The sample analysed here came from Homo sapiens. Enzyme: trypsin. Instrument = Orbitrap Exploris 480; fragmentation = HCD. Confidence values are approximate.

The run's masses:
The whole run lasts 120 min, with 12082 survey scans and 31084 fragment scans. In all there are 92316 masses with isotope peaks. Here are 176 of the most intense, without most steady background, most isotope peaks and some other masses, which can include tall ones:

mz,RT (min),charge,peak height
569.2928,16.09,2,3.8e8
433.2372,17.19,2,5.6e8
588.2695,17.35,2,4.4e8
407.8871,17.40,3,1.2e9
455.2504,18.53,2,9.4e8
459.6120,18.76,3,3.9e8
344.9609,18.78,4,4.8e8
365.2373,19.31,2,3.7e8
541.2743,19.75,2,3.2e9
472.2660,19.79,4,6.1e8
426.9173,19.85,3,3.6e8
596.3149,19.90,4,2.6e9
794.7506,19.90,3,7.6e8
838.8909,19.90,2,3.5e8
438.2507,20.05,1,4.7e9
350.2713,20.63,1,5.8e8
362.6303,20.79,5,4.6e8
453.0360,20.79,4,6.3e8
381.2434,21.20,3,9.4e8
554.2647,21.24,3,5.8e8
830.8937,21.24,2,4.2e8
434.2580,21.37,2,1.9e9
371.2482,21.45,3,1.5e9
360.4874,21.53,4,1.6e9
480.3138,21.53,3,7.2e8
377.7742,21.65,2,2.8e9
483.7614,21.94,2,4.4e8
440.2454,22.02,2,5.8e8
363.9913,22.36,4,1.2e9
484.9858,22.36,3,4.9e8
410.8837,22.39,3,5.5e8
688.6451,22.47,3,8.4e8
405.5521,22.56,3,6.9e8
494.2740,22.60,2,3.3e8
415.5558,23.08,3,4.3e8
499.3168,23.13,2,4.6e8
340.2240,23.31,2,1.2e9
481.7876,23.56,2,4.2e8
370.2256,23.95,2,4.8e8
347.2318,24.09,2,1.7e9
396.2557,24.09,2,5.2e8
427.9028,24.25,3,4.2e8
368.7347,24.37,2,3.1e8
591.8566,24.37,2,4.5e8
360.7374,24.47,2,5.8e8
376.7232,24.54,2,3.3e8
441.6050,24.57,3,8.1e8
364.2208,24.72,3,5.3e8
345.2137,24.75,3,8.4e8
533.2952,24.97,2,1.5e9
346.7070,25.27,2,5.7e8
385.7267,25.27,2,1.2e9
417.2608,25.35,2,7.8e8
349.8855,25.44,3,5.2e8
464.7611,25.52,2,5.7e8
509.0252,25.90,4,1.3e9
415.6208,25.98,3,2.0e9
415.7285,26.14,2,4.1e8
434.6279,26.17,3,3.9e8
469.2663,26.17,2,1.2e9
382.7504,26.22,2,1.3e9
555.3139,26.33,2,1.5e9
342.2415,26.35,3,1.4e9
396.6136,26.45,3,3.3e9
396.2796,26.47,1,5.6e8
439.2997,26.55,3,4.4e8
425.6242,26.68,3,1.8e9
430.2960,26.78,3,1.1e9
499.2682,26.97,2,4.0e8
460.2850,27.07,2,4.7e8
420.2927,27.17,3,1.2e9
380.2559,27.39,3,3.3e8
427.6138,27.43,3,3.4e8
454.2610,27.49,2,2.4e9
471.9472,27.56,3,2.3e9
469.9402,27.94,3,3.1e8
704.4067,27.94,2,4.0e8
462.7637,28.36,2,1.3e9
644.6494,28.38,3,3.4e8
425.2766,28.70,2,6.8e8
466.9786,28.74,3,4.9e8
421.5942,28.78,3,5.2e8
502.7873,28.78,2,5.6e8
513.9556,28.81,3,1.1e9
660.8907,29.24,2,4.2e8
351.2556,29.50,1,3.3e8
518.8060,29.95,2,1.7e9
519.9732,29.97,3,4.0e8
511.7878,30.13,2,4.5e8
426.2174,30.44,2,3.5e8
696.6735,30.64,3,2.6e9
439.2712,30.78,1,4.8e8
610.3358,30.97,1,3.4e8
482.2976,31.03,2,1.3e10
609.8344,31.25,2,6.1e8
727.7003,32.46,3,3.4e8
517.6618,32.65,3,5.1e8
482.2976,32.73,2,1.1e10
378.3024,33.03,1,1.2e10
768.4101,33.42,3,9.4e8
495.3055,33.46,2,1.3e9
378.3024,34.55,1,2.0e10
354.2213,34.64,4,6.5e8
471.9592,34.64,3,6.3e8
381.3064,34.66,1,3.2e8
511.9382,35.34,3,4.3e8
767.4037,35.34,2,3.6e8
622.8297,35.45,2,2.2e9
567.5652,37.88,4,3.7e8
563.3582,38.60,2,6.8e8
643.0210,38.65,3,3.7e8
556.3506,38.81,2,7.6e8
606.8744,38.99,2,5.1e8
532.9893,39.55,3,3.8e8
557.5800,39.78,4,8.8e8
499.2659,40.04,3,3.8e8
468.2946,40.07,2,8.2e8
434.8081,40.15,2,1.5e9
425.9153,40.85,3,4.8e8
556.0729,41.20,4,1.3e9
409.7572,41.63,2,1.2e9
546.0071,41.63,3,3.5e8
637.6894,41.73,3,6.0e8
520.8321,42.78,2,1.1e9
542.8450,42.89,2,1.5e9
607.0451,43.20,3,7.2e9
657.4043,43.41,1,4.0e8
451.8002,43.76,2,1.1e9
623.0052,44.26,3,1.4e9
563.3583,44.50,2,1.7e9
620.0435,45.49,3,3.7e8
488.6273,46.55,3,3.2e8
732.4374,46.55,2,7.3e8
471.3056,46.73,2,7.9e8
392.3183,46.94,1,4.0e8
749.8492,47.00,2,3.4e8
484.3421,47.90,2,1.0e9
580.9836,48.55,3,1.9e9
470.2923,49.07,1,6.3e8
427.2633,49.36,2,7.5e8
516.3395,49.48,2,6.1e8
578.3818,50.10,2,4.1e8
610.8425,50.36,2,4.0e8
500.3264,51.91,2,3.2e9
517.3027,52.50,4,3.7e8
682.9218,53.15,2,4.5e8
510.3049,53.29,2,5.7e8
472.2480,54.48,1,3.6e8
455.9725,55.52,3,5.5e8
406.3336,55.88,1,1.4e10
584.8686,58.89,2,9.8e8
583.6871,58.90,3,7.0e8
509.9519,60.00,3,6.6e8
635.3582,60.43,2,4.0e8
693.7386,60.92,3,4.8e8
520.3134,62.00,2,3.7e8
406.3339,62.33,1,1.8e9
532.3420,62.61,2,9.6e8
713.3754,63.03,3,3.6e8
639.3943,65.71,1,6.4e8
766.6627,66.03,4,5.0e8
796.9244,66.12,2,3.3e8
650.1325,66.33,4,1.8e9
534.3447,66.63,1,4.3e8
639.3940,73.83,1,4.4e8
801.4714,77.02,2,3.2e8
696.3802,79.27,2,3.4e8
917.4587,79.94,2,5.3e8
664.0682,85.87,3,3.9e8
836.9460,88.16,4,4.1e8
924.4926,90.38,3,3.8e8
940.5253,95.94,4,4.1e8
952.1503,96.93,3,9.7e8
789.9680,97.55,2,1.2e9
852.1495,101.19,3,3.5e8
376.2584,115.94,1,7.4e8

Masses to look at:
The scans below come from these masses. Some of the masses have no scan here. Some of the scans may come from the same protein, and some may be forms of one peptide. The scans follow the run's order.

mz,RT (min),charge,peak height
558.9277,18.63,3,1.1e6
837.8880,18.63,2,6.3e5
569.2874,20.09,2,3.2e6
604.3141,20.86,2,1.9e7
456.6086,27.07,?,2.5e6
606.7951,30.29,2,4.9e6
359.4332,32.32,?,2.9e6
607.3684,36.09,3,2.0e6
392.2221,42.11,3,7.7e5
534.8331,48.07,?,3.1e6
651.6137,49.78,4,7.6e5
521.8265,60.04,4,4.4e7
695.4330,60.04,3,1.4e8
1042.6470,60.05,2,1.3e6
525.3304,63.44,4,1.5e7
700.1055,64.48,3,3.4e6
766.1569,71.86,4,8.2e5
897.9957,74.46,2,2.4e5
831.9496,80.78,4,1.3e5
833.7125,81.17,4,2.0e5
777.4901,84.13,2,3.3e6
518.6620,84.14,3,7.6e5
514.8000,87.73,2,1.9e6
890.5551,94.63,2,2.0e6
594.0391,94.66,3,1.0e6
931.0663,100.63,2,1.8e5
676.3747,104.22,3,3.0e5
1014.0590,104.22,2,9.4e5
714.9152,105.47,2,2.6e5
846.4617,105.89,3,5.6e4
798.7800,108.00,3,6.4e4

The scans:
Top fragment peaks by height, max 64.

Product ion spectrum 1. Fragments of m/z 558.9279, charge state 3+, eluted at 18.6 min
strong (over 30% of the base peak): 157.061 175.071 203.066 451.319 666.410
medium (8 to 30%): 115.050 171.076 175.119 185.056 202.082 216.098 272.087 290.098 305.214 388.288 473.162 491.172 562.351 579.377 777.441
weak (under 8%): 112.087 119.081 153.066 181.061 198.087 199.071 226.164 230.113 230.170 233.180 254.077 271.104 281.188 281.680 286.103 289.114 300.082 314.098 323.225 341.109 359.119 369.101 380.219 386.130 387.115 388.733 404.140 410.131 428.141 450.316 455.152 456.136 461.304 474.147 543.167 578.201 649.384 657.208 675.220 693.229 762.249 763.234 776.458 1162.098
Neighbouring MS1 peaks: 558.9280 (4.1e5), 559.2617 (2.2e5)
What each peak is:
y1 +K[TMTpro] 451.319
y1^2 226.164
y2 +Q 579.377
y3 +S 666.410
b2 +SD 203.066
b3 +S 290.098
b5 +SN 491.172
b6 +S 578.201
b7 +D 693.229
y2-17 562.351
y2-17^2 281.680
y3-17 649.384
y4-18 776.458
y4-17 777.441
y4-18^2 388.733
b2-18 185.056
b3-18 272.087
b4-18 359.119
b5-18 473.162
b5-17 474.147
b7-18 675.220
b8-18 762.249
b8-17 763.234
a2 175.071
int QS-18 198.087
int SN 202.082
int QS 216.098
int TQ 230.113
int SSN-18 271.104
int SSN 289.114
int DSSN 404.140
tag ion 305.214
Proposed sequence: SDSSNSDSTQSQK[TMTpro], almost certain
Protein: Secreted frizzled-related protein 3 (FRZB, Q92765)

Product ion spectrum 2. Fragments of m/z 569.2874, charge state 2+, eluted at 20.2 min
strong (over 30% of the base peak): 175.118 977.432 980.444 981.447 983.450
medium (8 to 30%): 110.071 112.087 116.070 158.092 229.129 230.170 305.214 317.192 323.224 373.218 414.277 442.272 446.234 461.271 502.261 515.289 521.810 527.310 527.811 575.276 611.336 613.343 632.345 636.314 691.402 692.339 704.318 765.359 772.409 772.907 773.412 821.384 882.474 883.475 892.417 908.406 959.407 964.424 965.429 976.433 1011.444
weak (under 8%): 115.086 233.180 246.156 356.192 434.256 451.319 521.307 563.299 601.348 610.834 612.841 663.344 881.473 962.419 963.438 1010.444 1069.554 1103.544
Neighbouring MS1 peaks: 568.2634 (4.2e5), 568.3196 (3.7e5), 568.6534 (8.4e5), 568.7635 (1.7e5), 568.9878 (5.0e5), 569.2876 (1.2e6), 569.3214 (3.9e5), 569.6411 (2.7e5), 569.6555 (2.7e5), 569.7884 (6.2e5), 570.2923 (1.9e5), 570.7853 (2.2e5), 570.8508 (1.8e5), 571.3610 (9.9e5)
What each peak is:
y1 +R 175.118
y2 +A 246.156
y3 +A 317.192
y4 +E 446.234
y5 +Q[Deamidated] 575.276
y6 +E 704.318
b1 +[TMTpro]-E 434.256
b2 +E 563.299
b3 +Q[Deamidated] 692.339
b4 +E 821.384
b5 +A 892.417
y1-17 158.092
y2-17 229.129
imm(R-17) 112.087
tag ion 305.214
Proposed sequence: [TMTpro]-EEQ[Deamidated]EAAR, almost certain
Protein: Retrotransposon Gag-like protein 9 (RTL9, Q8NET4) (or a close relative)

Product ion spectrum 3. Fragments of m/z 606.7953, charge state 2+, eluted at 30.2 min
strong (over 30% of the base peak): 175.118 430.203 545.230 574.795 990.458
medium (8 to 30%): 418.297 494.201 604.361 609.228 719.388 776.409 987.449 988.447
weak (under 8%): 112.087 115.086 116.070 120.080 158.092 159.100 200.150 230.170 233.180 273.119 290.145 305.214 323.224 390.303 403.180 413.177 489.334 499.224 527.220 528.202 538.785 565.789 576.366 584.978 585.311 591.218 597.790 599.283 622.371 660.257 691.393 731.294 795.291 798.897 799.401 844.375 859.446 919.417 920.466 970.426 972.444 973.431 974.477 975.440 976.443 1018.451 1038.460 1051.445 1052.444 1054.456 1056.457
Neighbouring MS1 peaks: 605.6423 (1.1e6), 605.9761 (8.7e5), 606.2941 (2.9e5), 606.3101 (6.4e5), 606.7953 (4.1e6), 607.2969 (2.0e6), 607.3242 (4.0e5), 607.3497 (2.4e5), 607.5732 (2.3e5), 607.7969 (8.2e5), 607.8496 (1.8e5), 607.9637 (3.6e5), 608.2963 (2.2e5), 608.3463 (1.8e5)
What each peak is:
y1 +R 175.118
y2 +D 290.145
y4 +GM[Oxidation] 494.201
y5 +D 609.228
y7 +AD 795.291
b1 +[TMTpro]-L 418.297
b2 +A 489.334
b3 +D 604.361
b4 +D 719.388
b5 +G 776.409
y1-17 158.092
y2-17 273.119
y4-64 430.203
y5-64 545.230
y5-18 591.218
y6-64 660.257
y7-64 731.294
b6-64 859.446
b7-64 974.477
a1 390.303
a3 576.366
a4 691.393
p-64^2 574.795
p-18^2 597.790
imm(R-17) 112.087
tag ion 305.214
Proposed sequence: [TMTpro]-LADDGM[Oxidation]DR, almost certain
Protein: Extracellular matrix protein 2 (ECM2, O94769)

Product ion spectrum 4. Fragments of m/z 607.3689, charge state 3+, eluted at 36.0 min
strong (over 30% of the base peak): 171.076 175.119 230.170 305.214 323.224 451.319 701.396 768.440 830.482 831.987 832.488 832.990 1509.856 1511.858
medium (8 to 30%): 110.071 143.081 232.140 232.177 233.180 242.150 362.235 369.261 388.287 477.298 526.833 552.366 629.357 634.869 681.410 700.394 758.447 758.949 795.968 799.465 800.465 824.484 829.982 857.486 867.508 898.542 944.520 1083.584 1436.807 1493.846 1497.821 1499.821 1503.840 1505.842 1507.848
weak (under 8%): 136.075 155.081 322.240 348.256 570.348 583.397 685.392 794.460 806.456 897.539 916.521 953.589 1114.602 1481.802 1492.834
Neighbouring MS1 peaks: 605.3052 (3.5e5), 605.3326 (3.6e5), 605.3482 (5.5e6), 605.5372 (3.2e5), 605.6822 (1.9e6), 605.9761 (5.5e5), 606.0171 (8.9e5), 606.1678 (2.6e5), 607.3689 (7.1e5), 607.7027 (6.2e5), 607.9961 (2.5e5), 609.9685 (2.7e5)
What each peak is:
y1 +K[TMTpro] 451.319
y2 +T 552.366
y3 +E 681.410
y4 +S 768.440
y5 +V 867.508
y7 +SE 1083.584
b1^2 +[TMTpro]-K[TMTpro] 369.261
b3 +SE 953.589
b3^2 477.298
b4^2 +V 526.833
b5^2 +S 570.348
b6^2 +E 634.869
b7^2 +T 685.392
tag ion 305.214
Proposed sequence: [TMTpro]-K[TMTpro]SEVSETK[TMTpro], almost certain
Protein: MAP7 domain-containing protein 1 (MAP7D1, Q3KQU3)

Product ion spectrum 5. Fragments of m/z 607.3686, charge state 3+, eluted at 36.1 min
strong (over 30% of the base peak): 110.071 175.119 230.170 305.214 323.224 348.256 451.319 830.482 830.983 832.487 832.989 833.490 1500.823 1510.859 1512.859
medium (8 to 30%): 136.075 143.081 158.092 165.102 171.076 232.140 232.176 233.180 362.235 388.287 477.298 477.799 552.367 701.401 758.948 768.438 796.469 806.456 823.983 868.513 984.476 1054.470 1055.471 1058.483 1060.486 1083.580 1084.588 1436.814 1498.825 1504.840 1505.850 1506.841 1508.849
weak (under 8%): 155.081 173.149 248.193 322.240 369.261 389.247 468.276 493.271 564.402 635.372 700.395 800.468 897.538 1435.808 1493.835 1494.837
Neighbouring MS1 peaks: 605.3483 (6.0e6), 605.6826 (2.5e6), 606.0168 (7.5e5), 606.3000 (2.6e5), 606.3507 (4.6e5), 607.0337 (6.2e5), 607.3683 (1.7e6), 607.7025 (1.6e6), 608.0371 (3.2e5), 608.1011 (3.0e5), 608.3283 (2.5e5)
Same precursor as scan 4 and at about the same time. The peaks in common include scan 4's b1^2, b3^2, y1, y2, y4 and y7.
What each peak is:
y1 +K[TMTpro] 451.319
y2 +T 552.367
y4 +SE 768.438
y7 +SEV 1083.580
b1^2 +[TMTpro]-K[TMTpro] 369.261
b3^2 +SE 477.298
tag ion 305.214
Proposed sequence: [TMTpro]-K[TMTpro]SEVSETK[TMTpro], highly likely
Protein: MAP7 domain-containing protein 1 (MAP7D1, Q3KQU3)

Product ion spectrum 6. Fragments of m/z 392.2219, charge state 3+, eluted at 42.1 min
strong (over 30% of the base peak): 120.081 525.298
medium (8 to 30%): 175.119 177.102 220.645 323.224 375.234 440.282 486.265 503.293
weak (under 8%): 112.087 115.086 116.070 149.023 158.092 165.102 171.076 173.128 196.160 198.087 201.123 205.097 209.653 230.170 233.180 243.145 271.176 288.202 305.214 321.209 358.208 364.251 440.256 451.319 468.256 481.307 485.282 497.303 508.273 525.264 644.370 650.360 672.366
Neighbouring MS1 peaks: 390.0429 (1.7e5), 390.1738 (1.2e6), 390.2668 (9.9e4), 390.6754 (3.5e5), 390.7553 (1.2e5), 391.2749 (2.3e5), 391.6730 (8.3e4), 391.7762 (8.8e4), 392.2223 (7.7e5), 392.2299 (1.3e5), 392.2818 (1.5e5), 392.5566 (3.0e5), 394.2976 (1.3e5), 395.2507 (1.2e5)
What each peak is:
y1 +R 175.119
y2 +L 288.202
y3 +S 375.234
y4 +Q 503.293
y5 +F 650.360
b2 +[TMTpro]-YG 525.298
b3 +F 672.366
y1-17 158.092
y2-17 271.176
y3-17 358.208
y4-18 485.282
y4-17 486.265
y4-18^2 243.145
a1 440.282
a2 497.303
a3 644.370
int SL-28 173.128
int GF-28 177.102
int SL 201.123
int GF 205.097
imm(R-17) 112.087
imm(F) 120.081
tag ion 305.214
Proposed sequence: [TMTpro]-YGFQSLR, highly likely
Protein: Prenylcysteine oxidase 1 (PCYOX1, Q9UHG3)

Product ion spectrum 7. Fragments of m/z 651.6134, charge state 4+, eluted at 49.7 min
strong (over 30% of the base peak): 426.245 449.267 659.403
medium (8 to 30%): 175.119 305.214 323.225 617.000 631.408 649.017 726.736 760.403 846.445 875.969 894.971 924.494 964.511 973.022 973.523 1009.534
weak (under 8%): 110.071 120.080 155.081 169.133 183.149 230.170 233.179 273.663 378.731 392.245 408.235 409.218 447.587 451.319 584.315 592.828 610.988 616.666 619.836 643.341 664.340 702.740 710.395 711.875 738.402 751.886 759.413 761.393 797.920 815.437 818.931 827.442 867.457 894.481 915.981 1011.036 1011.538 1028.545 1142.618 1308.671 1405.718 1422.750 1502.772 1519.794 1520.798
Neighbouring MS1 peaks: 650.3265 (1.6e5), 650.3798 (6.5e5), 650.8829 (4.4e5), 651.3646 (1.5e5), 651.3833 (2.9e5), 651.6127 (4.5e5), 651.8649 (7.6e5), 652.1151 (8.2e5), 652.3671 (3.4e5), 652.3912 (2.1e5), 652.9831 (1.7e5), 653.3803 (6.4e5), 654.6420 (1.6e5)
What each peak is:
y1 +R 175.119
y4 +PPG 426.245
y11^2 592.828
y12^3 +R 447.587
y15^2 +PSE 827.442
y16^2 +P 875.969
y16^3 584.315
y17^2 +P 924.494
y17^3 616.666
y18^2 +P 973.022
y18^3 649.017
b1 +[TMTpro]-S 392.245
b2 +G 449.267
b4 +PL 659.403
b11^2 710.395
b18^3 726.736
y4-18 408.235
y4-17 409.218
y9-17 973.523
y15-17^2 818.931
y16-17^2 867.457
y17-17^2 915.981
y18-17^2 964.511
a4 631.408
int GP 155.081
int PPPSER 664.340
tag ion 305.214
y17^3 M+1 617.000
Proposed sequence: [TMTpro]-SGPLPPPPSERPPPPVRDPPGR, highly likely
Protein: WAS/WASL-interacting protein family member 1 (WIPF1, O43516)

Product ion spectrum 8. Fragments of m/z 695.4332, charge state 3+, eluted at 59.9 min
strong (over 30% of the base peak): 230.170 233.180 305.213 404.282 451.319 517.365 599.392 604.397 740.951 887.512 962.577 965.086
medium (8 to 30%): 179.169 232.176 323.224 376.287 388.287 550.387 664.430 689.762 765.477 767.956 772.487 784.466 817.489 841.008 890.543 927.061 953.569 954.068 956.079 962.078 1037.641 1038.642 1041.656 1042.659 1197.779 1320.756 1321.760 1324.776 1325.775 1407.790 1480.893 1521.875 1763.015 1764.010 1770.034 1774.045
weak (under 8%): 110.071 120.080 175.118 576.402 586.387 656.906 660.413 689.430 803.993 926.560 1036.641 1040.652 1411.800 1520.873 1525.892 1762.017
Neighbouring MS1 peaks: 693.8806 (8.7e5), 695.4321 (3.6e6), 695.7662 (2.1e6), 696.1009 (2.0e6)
What each peak is:
y1 +K[TMTpro] 451.319
y2 +V 550.387
y3 +N 664.430
y4 +T 765.477
y5 +K[TMTpro] 1197.779
y5^2 599.392
y6^2 +D 656.906
y8 +PA 1480.893
y8^2 740.951
y9^2 +S 784.466
y10^2 +L 841.008
b1 +[TMTpro]-V 404.282
b2 +L 517.365
b3 +S 604.397
b5 +PA 772.487
b6 +D 887.512
b7^2 +K[TMTpro] 660.413
b9^2 +TN 767.956
b10^2 +V 817.489
b3-18 586.387
a1 376.287
a3 576.402
p-18^3 689.430
p-17^3 689.762
tag ion 305.213
Proposed sequence: [TMTpro]-VLSPADK[TMTpro]TNVK[TMTpro], almost certain
Protein: Hemoglobin subunit alpha (HBA1, P69905) (or a close relative)

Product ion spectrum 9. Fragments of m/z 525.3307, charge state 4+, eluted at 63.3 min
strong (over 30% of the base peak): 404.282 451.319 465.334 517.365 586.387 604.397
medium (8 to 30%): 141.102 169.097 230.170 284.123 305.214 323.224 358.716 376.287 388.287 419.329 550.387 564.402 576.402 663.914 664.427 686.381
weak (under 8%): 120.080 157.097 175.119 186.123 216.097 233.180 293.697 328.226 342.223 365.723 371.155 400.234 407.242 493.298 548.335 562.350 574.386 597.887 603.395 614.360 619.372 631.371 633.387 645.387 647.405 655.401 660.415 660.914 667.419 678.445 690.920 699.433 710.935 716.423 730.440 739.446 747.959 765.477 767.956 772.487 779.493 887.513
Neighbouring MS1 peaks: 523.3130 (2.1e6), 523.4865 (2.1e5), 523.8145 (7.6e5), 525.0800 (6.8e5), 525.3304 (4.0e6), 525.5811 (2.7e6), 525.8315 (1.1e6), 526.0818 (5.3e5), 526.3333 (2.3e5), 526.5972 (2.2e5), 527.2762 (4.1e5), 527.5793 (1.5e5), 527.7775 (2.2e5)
What each peak is: none made
Proposed sequence: no peptide assigned

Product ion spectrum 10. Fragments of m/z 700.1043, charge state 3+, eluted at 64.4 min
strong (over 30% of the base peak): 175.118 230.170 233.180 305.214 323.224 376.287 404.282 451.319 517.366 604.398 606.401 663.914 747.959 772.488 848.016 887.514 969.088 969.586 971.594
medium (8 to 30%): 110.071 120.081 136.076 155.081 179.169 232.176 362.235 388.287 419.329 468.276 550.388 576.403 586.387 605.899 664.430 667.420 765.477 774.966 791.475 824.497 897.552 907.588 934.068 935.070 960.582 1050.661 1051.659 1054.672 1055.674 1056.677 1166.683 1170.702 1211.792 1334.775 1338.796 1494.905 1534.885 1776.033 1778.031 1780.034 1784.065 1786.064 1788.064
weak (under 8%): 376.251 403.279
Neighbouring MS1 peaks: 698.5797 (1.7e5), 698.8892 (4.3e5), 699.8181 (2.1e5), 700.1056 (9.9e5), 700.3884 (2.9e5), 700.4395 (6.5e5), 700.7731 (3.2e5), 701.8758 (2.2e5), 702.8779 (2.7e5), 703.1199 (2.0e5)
What each peak is: none made
Proposed sequence: none found

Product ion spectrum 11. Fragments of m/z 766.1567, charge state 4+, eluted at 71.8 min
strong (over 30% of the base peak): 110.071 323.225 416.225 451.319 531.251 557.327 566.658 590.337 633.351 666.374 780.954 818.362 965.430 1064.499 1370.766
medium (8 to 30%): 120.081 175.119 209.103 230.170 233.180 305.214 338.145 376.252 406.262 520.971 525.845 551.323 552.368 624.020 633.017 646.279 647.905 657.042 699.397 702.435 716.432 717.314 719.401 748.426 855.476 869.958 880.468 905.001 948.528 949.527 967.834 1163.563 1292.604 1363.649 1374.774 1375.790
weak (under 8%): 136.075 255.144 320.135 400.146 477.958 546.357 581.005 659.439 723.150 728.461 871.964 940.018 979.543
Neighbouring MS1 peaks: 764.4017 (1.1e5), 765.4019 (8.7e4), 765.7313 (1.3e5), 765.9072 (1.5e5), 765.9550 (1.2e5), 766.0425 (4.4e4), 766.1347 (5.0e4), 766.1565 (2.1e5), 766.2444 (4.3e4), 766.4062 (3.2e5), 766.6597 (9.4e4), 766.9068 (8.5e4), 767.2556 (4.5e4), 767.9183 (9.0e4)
What each peak is: none made
Proposed sequence: no reliable match

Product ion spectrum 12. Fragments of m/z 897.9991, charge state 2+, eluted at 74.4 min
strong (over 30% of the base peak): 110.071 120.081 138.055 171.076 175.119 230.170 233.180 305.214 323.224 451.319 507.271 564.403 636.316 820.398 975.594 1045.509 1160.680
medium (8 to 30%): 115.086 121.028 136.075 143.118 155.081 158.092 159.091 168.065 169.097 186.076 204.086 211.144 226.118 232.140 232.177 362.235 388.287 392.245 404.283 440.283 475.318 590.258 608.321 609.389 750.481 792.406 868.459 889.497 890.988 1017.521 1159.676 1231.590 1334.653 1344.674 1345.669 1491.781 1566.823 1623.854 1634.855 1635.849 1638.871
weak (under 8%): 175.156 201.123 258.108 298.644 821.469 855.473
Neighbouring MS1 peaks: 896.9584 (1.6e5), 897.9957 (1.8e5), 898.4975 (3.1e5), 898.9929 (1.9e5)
What each peak is:
y1 +K[TMTpro] 451.319
y2 +L 564.403
y3 +W 750.481
y5 +PQ 975.594
y7 +PS 1159.676
b1 +[TMTpro]-S 392.245
b2 +D 507.271
b3 +E 636.316
b5 +PS 820.398
b7 +PQ 1045.509
b8 +W 1231.590
b9 +L 1344.674
a3 608.321
a5 792.406
a7 1017.521
imm(W) 159.091
tag ion 305.214
y7 M+1 1160.680
Proposed sequence: [TMTpro]-SDEPSPQWLK[TMTpro], almost certain
Protein: Uncharacterized protein KIAA1671 (KIAA1671, Q9BY89)

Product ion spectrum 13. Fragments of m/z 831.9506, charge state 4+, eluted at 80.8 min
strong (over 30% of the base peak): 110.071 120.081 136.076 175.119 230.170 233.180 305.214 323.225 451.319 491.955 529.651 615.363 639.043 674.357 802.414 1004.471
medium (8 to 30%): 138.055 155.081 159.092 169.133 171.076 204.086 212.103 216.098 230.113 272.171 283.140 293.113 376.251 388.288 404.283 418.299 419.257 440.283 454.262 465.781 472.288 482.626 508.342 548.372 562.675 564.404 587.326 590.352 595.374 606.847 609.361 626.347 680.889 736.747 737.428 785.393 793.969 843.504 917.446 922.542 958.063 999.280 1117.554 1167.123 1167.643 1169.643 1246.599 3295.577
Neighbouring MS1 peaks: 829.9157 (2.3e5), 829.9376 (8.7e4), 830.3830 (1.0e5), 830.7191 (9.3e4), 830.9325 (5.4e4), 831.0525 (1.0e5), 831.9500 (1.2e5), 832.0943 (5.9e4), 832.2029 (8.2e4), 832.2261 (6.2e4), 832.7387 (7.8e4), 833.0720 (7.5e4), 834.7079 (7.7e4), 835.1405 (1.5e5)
What each peak is:
y1 +R 175.119
y7 587.326
y8 +S 674.357
y9 +Q 802.414
y10 +D 917.446
y11 +S 1004.471
y12 +I 1117.554
y13 +E 1246.599
b6^2 680.889
b6^3 454.262
b7^2 +L 737.428
b7^3 491.955
b8^2 +L 793.969
b8^3 529.651
b9^2 +V 843.504
b9^3 562.675
b11^2 +TG 922.542
b11^3 615.363
b12^2 +A 958.063
b12^3 639.043
y9-17 785.393
int TGA-18 212.103
int QS 216.098
int TGA 230.113
int YE 293.113
imm(H) 110.071
imm(Y) 136.076
tag ion 305.214
Proposed sequence: [TMTpro]-EEIHK[TMTpro]DLLVTGAYEISDQSGGAGGLR as its M+1 isotope, almost certain
Protein: Transmembrane emp24 domain-containing protein 10 (TMED10, P49755)

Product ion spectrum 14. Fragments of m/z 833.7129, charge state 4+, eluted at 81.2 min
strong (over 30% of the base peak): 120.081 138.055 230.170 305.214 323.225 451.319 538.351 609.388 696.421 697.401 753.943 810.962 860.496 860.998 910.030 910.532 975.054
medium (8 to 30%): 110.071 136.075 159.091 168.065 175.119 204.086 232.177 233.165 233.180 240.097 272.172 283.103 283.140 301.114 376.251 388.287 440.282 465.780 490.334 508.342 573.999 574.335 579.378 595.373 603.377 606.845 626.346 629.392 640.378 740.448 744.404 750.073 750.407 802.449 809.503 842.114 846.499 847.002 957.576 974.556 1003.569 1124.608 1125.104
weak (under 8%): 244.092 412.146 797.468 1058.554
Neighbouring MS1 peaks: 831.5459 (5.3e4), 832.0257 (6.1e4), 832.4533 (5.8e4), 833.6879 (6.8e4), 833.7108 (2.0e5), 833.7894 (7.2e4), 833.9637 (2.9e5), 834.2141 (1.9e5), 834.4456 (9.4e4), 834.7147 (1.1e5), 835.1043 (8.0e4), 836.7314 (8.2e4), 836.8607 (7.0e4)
What each peak is: none made
Proposed sequence: no peptide assigned

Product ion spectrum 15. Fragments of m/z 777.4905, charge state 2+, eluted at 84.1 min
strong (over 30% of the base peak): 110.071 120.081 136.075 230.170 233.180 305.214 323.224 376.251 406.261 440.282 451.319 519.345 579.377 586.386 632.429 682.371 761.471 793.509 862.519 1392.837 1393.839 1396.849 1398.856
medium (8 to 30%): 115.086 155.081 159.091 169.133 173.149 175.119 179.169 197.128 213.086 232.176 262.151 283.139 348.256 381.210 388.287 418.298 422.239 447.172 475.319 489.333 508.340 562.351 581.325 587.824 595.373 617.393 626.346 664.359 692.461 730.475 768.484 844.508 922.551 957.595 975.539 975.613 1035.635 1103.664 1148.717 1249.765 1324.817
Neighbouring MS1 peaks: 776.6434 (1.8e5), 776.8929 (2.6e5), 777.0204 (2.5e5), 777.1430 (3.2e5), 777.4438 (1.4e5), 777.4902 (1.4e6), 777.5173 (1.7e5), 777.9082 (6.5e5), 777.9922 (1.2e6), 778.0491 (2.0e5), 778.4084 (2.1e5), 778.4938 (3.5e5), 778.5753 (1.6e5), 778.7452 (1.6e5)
What each peak is:
y1 +K[TMTpro] 451.319
y2 +Q 579.377
y3 +L 692.461
y4 +T 793.509
y5 +E 922.551
y6 +L 1035.635
y7 +L 1148.717
b1 +[TMTpro]-T 406.261
b2 +L 519.345
b3 +L 632.429
b4 +E 761.471
b5 +T 862.519
b7 +LQ 1103.664
y2-17 562.351
b5-18 844.508
b6-18 957.595
p-18^2 768.484
tag ion 305.214
Proposed sequence: [TMTpro]-TLLETLQK[TMTpro], almost certain
Protein: Prenylcysteine oxidase 1 (PCYOX1, Q9UHG3)

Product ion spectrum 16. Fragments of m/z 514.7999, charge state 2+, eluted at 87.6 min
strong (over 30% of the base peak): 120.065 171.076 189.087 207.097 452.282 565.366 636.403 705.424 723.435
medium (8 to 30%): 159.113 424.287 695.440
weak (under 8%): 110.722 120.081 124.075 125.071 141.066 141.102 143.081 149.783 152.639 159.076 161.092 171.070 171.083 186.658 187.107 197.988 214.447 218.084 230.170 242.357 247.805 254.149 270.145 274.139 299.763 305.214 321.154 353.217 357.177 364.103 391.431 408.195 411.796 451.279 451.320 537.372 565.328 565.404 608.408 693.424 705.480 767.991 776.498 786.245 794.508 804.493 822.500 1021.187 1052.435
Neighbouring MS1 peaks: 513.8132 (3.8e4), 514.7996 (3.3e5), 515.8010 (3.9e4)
What each peak is:
y1 +T 120.065
y2 +S 207.097
b1 +[TMTpro]-F 452.282
b2 +L 565.366
b3 +A 636.403
b4 +S 723.435
b5 +V 822.500
y2-18 189.087
b4-18 705.424
b5-18 804.493
a1 424.287
a2 537.372
a3 608.408
a4 695.440
a5 794.508
int AS-18 141.066
int AS 159.076
int SV-28 159.113
int SV 187.107
int SVS 274.139
imm(F) 120.081
tag ion 305.214
Proposed sequence: [TMTpro]-FLASVST, almost certain
Protein: Hemoglobin subunit alpha (HBA1, P69905) (or a close relative)

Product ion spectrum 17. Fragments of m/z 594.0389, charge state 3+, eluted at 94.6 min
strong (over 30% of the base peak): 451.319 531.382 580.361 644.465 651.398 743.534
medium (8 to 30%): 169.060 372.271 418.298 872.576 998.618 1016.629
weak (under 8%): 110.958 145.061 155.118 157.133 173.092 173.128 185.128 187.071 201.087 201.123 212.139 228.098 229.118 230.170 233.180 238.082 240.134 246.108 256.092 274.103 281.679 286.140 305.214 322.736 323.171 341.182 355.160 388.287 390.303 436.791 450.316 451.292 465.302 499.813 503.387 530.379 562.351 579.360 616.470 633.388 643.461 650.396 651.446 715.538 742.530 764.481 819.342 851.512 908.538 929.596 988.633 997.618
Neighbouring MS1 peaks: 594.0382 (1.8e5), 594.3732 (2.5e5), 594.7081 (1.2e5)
What each peak is:
y1 +K[TMTpro] 451.319
y2 +E 580.361
y3 +A 651.398
y4 +I 764.481
y5 +S 851.512
y6 +G 908.538
b1 +[TMTpro]-L 418.298
b2 +L 531.382
b3 +L 644.465
b4 +V 743.534
b5 +E 872.576
b6 +G 929.596
b7 +S 1016.629
y2-18 562.351
y2-18^2 281.679
y3-18 633.388
b7-18 998.618
a1 390.303
a2 503.387
a3 616.470
a4 715.538
a7 988.633
int GS 145.061
int IA-28 157.133
int EG-18 169.060
int AE-28 173.092
int SI-28 173.128
int IA 185.128
int EG 187.071
int AE 201.087
int SI 201.123
int VE 229.118
int EGS-18 256.092
int EGS 274.103
int VEG 286.140
tag ion 305.214
Proposed sequence: [TMTpro]-LLLVEGSIAEK[TMTpro], almost certain
Protein: Secreted frizzled-related protein 3 (FRZB, Q92765)

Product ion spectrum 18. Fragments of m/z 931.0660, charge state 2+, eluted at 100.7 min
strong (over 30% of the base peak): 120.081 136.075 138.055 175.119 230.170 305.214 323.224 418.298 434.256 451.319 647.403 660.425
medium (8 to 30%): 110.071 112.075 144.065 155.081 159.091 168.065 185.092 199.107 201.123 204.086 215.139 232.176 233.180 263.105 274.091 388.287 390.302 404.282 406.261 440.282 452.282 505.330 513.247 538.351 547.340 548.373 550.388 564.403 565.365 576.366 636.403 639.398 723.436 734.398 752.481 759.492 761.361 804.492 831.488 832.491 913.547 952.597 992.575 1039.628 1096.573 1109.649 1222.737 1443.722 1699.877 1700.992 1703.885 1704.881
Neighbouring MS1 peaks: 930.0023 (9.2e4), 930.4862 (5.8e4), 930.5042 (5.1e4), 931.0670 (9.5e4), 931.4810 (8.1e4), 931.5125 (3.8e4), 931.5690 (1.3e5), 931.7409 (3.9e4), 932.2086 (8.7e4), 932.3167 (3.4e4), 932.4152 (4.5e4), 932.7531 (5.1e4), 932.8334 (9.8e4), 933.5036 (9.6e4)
Relative to scan 16, this peptide measures about 832.53 Da heavier. Shared peaks include scan 16's b1, b2, b3 and b4. Shifted by that mass: scan 16's y1 to 952.597 (y6 here), y2 to 1039.628 (y7 here).
What each peak is:
y1 +K[TMTpro] 451.319
y2 +S 538.351
y3 +T 639.398
y4 +L 752.481
y6 +TV 952.597
y7 +S 1039.628
b1 +[TMTpro]-F 452.282
b2 +L 565.365
b3 +A 636.403
b4 +S 723.436
b8 1109.649
b9 +L 1222.737
b5-18 804.492
b7-18 992.575
imm(F) 120.081
tag ion 305.214
Proposed sequence: [TMTpro]-FLASVSTVLTSK[TMTpro], almost certain
Protein: Hemoglobin subunit alpha (HBA1, P69905) (or a close relative)

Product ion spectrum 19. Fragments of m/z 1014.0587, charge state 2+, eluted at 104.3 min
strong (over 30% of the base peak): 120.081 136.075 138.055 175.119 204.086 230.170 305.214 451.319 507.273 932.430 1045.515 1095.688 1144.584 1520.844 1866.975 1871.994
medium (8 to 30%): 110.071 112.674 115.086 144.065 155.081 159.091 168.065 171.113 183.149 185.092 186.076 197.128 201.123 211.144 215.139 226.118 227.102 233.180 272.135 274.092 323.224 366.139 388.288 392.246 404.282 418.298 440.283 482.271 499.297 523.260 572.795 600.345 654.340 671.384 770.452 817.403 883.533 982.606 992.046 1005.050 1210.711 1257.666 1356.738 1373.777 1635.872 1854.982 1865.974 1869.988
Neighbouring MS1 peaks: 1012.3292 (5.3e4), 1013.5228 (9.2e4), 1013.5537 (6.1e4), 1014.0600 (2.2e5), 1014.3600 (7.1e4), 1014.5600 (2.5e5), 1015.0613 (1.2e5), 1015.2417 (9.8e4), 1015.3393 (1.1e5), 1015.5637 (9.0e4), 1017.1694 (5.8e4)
What each peak is:
y1 +R 175.119
y4 +PLN 499.297
y5 +T 600.345
y6 +A 671.384
y7 +V 770.452
y8 +L 883.533
y9 +V 982.606
y10 +I 1095.688
y11 +D 1210.711
y12 +Y 1373.777
y13 +F 1520.844
y14 +D 1635.872
b1 +[TMTpro]-S 392.246
b2 +D 507.273
b3 +F 654.340
b4 +Y 817.403
b5 +D 932.430
b6 +I 1045.515
b7 +V 1144.584
b8 +L 1257.666
b9 +V 1356.738
y2-17 272.135
y4-17 482.271
p-18^2 1005.050
int VA 171.113
int PL-28 183.149
int PL 211.144
imm(F) 120.081
imm(Y) 136.075
tag ion 305.214
Proposed sequence: [TMTpro]-SDFYDIVLVATPLNR, almost certain
Protein: Prenylcysteine oxidase 1 (PCYOX1, Q9UHG3)

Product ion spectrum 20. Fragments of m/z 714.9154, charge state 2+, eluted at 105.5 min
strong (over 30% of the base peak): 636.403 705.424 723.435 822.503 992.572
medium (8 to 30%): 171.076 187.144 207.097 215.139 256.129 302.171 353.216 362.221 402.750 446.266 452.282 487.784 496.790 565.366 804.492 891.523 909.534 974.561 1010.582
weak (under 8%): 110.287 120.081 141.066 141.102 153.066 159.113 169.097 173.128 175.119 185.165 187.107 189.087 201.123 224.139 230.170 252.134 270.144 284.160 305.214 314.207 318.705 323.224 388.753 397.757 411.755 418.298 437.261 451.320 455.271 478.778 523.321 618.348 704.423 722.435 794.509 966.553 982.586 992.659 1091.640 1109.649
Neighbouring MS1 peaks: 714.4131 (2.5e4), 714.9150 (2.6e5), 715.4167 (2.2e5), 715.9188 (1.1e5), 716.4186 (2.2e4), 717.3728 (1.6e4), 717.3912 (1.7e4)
Relative to scan 16, the neutral mass is about 400.23 Da heavier. Recurring here: scan 16's b1, b2, b3, b4 and b5.
What each peak is:
y2 +TS 207.097
b1 +[TMTpro]-F 452.282
b2 +L 565.366
b3 +A 636.403
b4 +S 723.435
b5 +V 822.503
b6 +S 909.534
b7 +T 1010.582
b8 +V 1109.649
y2-18 189.087
y3-18 302.171
b4-18 705.424
b5-18 804.492
b6-18 891.523
b7-18 992.572
b8-18 1091.640
a5 794.509
a7 982.586
int SV-28 159.113
int SV-18 169.097
int TV-28 173.128
int SV 187.107
int LT-28 187.144
int TV 201.123
int LT 215.139
int TVL 314.207
imm(F) 120.081
tag ion 305.214
Proposed sequence: [TMTpro]-FLASVSTVLTS, almost certain
Protein: Hemoglobin subunit alpha (HBA1, P69905) (or a close relative)

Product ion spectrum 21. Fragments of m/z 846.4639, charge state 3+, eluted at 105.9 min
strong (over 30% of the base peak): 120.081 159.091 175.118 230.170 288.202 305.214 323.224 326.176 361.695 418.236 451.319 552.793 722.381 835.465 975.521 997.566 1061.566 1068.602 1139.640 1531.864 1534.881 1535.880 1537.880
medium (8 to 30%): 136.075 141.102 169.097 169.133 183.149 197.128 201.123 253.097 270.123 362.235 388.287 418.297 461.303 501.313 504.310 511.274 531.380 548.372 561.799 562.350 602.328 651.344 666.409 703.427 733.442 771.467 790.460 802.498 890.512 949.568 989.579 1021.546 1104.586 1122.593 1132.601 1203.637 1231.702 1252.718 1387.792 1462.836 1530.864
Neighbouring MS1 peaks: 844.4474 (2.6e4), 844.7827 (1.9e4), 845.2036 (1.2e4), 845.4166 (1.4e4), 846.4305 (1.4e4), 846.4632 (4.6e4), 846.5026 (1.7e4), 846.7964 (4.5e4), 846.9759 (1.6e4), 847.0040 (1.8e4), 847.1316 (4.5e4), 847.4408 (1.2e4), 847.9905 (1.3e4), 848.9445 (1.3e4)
What each peak is:
y1 +R 175.118
y2 +L 288.202
y9 1061.566
y10 +A 1132.601
y11 +A 1203.637
y11^2 602.328
b2 +[TMTpro]-AQ 504.310
b3 +M[Oxidation] 651.344
b4 +A 722.381
b5 +L 835.465
b6 +W 1021.546
b7 +T 1122.593
y9-64 997.566
y10-64 1068.602
y11-64 1139.640
y12-64 1252.718
b5-64 771.467
b7-18 1104.586
imm(W) 159.091
tag ion 305.214
Proposed sequence: [TMTpro]-AQM[Oxidation]ALWTVLAAPLLM[Oxidation]STDLR, almost certain
Protein: Alpha-N-acetylgalactosaminidase (NAGA, P17050)

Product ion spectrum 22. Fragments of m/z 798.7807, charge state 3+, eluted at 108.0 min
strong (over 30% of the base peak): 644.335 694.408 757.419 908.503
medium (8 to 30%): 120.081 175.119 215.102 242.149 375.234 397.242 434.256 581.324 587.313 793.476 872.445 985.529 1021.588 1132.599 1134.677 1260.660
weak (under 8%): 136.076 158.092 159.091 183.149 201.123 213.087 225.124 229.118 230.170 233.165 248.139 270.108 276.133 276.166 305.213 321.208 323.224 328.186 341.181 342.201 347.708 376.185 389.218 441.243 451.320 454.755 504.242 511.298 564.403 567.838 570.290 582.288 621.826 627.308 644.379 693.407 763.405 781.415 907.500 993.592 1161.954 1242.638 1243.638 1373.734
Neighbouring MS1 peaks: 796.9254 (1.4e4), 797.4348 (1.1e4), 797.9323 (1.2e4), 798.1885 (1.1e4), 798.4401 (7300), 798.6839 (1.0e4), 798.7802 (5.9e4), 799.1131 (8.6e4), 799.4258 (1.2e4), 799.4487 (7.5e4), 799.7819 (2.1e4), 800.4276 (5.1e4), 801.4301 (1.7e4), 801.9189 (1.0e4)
What each peak is:
y1 +R 175.119
y2 +T 276.166
y3 +V 375.234
y5 +PD 587.313
y6 +G 644.335
y7 +I 757.419
y8 +D 872.445
y9 +L 985.529
y10 +F 1132.599
y11 +Q 1260.660
y12 +L 1373.734
y16^2 907.500
b1 +[TMTpro]-E 434.256
b2 +F 581.324
b3 +I 694.408
b4 +V 793.476
b5 +D 908.503
b6 +I 1021.588
b7 +L 1134.677
y1-17 158.092
y5-17 570.290
y6-17 627.308
y11-18 1242.638
y11-17 1243.638
y11-18^2 621.826
a6 993.592
int VT 201.123
int PD 213.087
int VD 215.102
int DI 229.118
int LQ 242.149
int QF-28 248.139
int GPD 270.108
int QF 276.133
int IVD 328.186
int DIL 342.201
int FLD 376.185
int LQF 389.218
int QFLD 504.242
imm(F) 120.081
tag ion 305.213
Proposed sequence: [TMTpro]-EFIVDILQFLDIGPDVTR, almost certain
Protein: Matrilin-2 (MATN2, O00339)

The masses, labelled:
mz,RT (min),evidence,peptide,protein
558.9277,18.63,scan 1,SDSSNSDSTQSQK[TMTpro],FRZB
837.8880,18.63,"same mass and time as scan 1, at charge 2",SDSSNSDSTQSQK[TMTpro],FRZB
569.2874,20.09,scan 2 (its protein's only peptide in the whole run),[TMTpro]-EEQ[Deamidated]EAAR,RTL9 (or a close relative) (rests on one peptide)
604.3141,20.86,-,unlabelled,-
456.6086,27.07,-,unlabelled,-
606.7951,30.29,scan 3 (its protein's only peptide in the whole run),[TMTpro]-LADDGM[Oxidation]DR,ECM2 (rests on one peptide)
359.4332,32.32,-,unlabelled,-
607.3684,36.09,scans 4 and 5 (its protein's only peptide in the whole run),[TMTpro]-K[TMTpro]SEVSETK[TMTpro],MAP7D1 (rests on one peptide)
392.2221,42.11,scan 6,[TMTpro]-YGFQSLR,PCYOX1
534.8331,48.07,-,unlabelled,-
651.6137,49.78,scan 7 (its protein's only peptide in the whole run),[TMTpro]-SGPLPPPPSERPPPPVRDPPGR,WIPF1 (rests on one peptide)
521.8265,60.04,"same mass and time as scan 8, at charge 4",[TMTpro]-VLSPADK[TMTpro]TNVK[TMTpro],HBA1 (or a close relative)
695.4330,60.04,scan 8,[TMTpro]-VLSPADK[TMTpro]TNVK[TMTpro],HBA1 (or a close relative)
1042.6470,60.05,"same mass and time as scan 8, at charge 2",[TMTpro]-VLSPADK[TMTpro]TNVK[TMTpro],HBA1 (or a close relative)
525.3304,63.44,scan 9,unlabelled,-
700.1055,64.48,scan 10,unlabelled,-
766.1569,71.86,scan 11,unlabelled,-
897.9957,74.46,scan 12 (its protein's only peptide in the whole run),[TMTpro]-SDEPSPQWLK[TMTpro],KIAA1671 (rests on one peptide)
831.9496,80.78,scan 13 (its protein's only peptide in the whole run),[TMTpro]-EEIHK[TMTpro]DLLVTGAYEISDQSGGAGGLR as its M+1 isotope,TMED10 (rests on one peptide)
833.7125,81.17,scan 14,unlabelled,-
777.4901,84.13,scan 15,[TMTpro]-TLLETLQK[TMTpro],PCYOX1
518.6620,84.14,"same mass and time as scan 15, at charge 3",[TMTpro]-TLLETLQK[TMTpro],PCYOX1
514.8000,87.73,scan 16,[TMTpro]-FLASVST,HBA1 (or a close relative)
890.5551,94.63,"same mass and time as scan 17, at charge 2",[TMTpro]-LLLVEGSIAEK[TMTpro],FRZB
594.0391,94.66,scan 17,[TMTpro]-LLLVEGSIAEK[TMTpro],FRZB
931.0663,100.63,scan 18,[TMTpro]-FLASVSTVLTSK[TMTpro],HBA1 (or a close relative)
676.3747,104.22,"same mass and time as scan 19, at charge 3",[TMTpro]-SDFYDIVLVATPLNR,PCYOX1
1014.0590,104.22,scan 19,[TMTpro]-SDFYDIVLVATPLNR,PCYOX1
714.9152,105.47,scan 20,[TMTpro]-FLASVSTVLTS,HBA1 (or a close relative)
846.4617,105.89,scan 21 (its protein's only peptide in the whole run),[TMTpro]-AQM[Oxidation]ALWTVLAAPLLM[Oxidation]STDLR,NAGA (rests on one peptide)
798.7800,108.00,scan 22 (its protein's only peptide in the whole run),[TMTpro]-EFIVDILQFLDIGPDVTR,MATN2 (rests on one peptide)

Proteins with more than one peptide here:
- Scans 1 and 17: 2 peptides of Secreted frizzled-related protein 3 (FRZB, Q92765). These scans cover residues 267-277 and 301-313 of its 325 residues.
- Scans 6, 15 and 19: 3 peptides of Prenylcysteine oxidase 1 (PCYOX1, Q9UHG3). These scans cover residues 145-151, 198-205 and 305-319 of its 505 residues.
- Scans 8, 16, 18 and 20: 4 peptides of Hemoglobin subunit alpha (HBA1, P69905). These scans cover residues 2-12 and 129-140 of its 142 residues.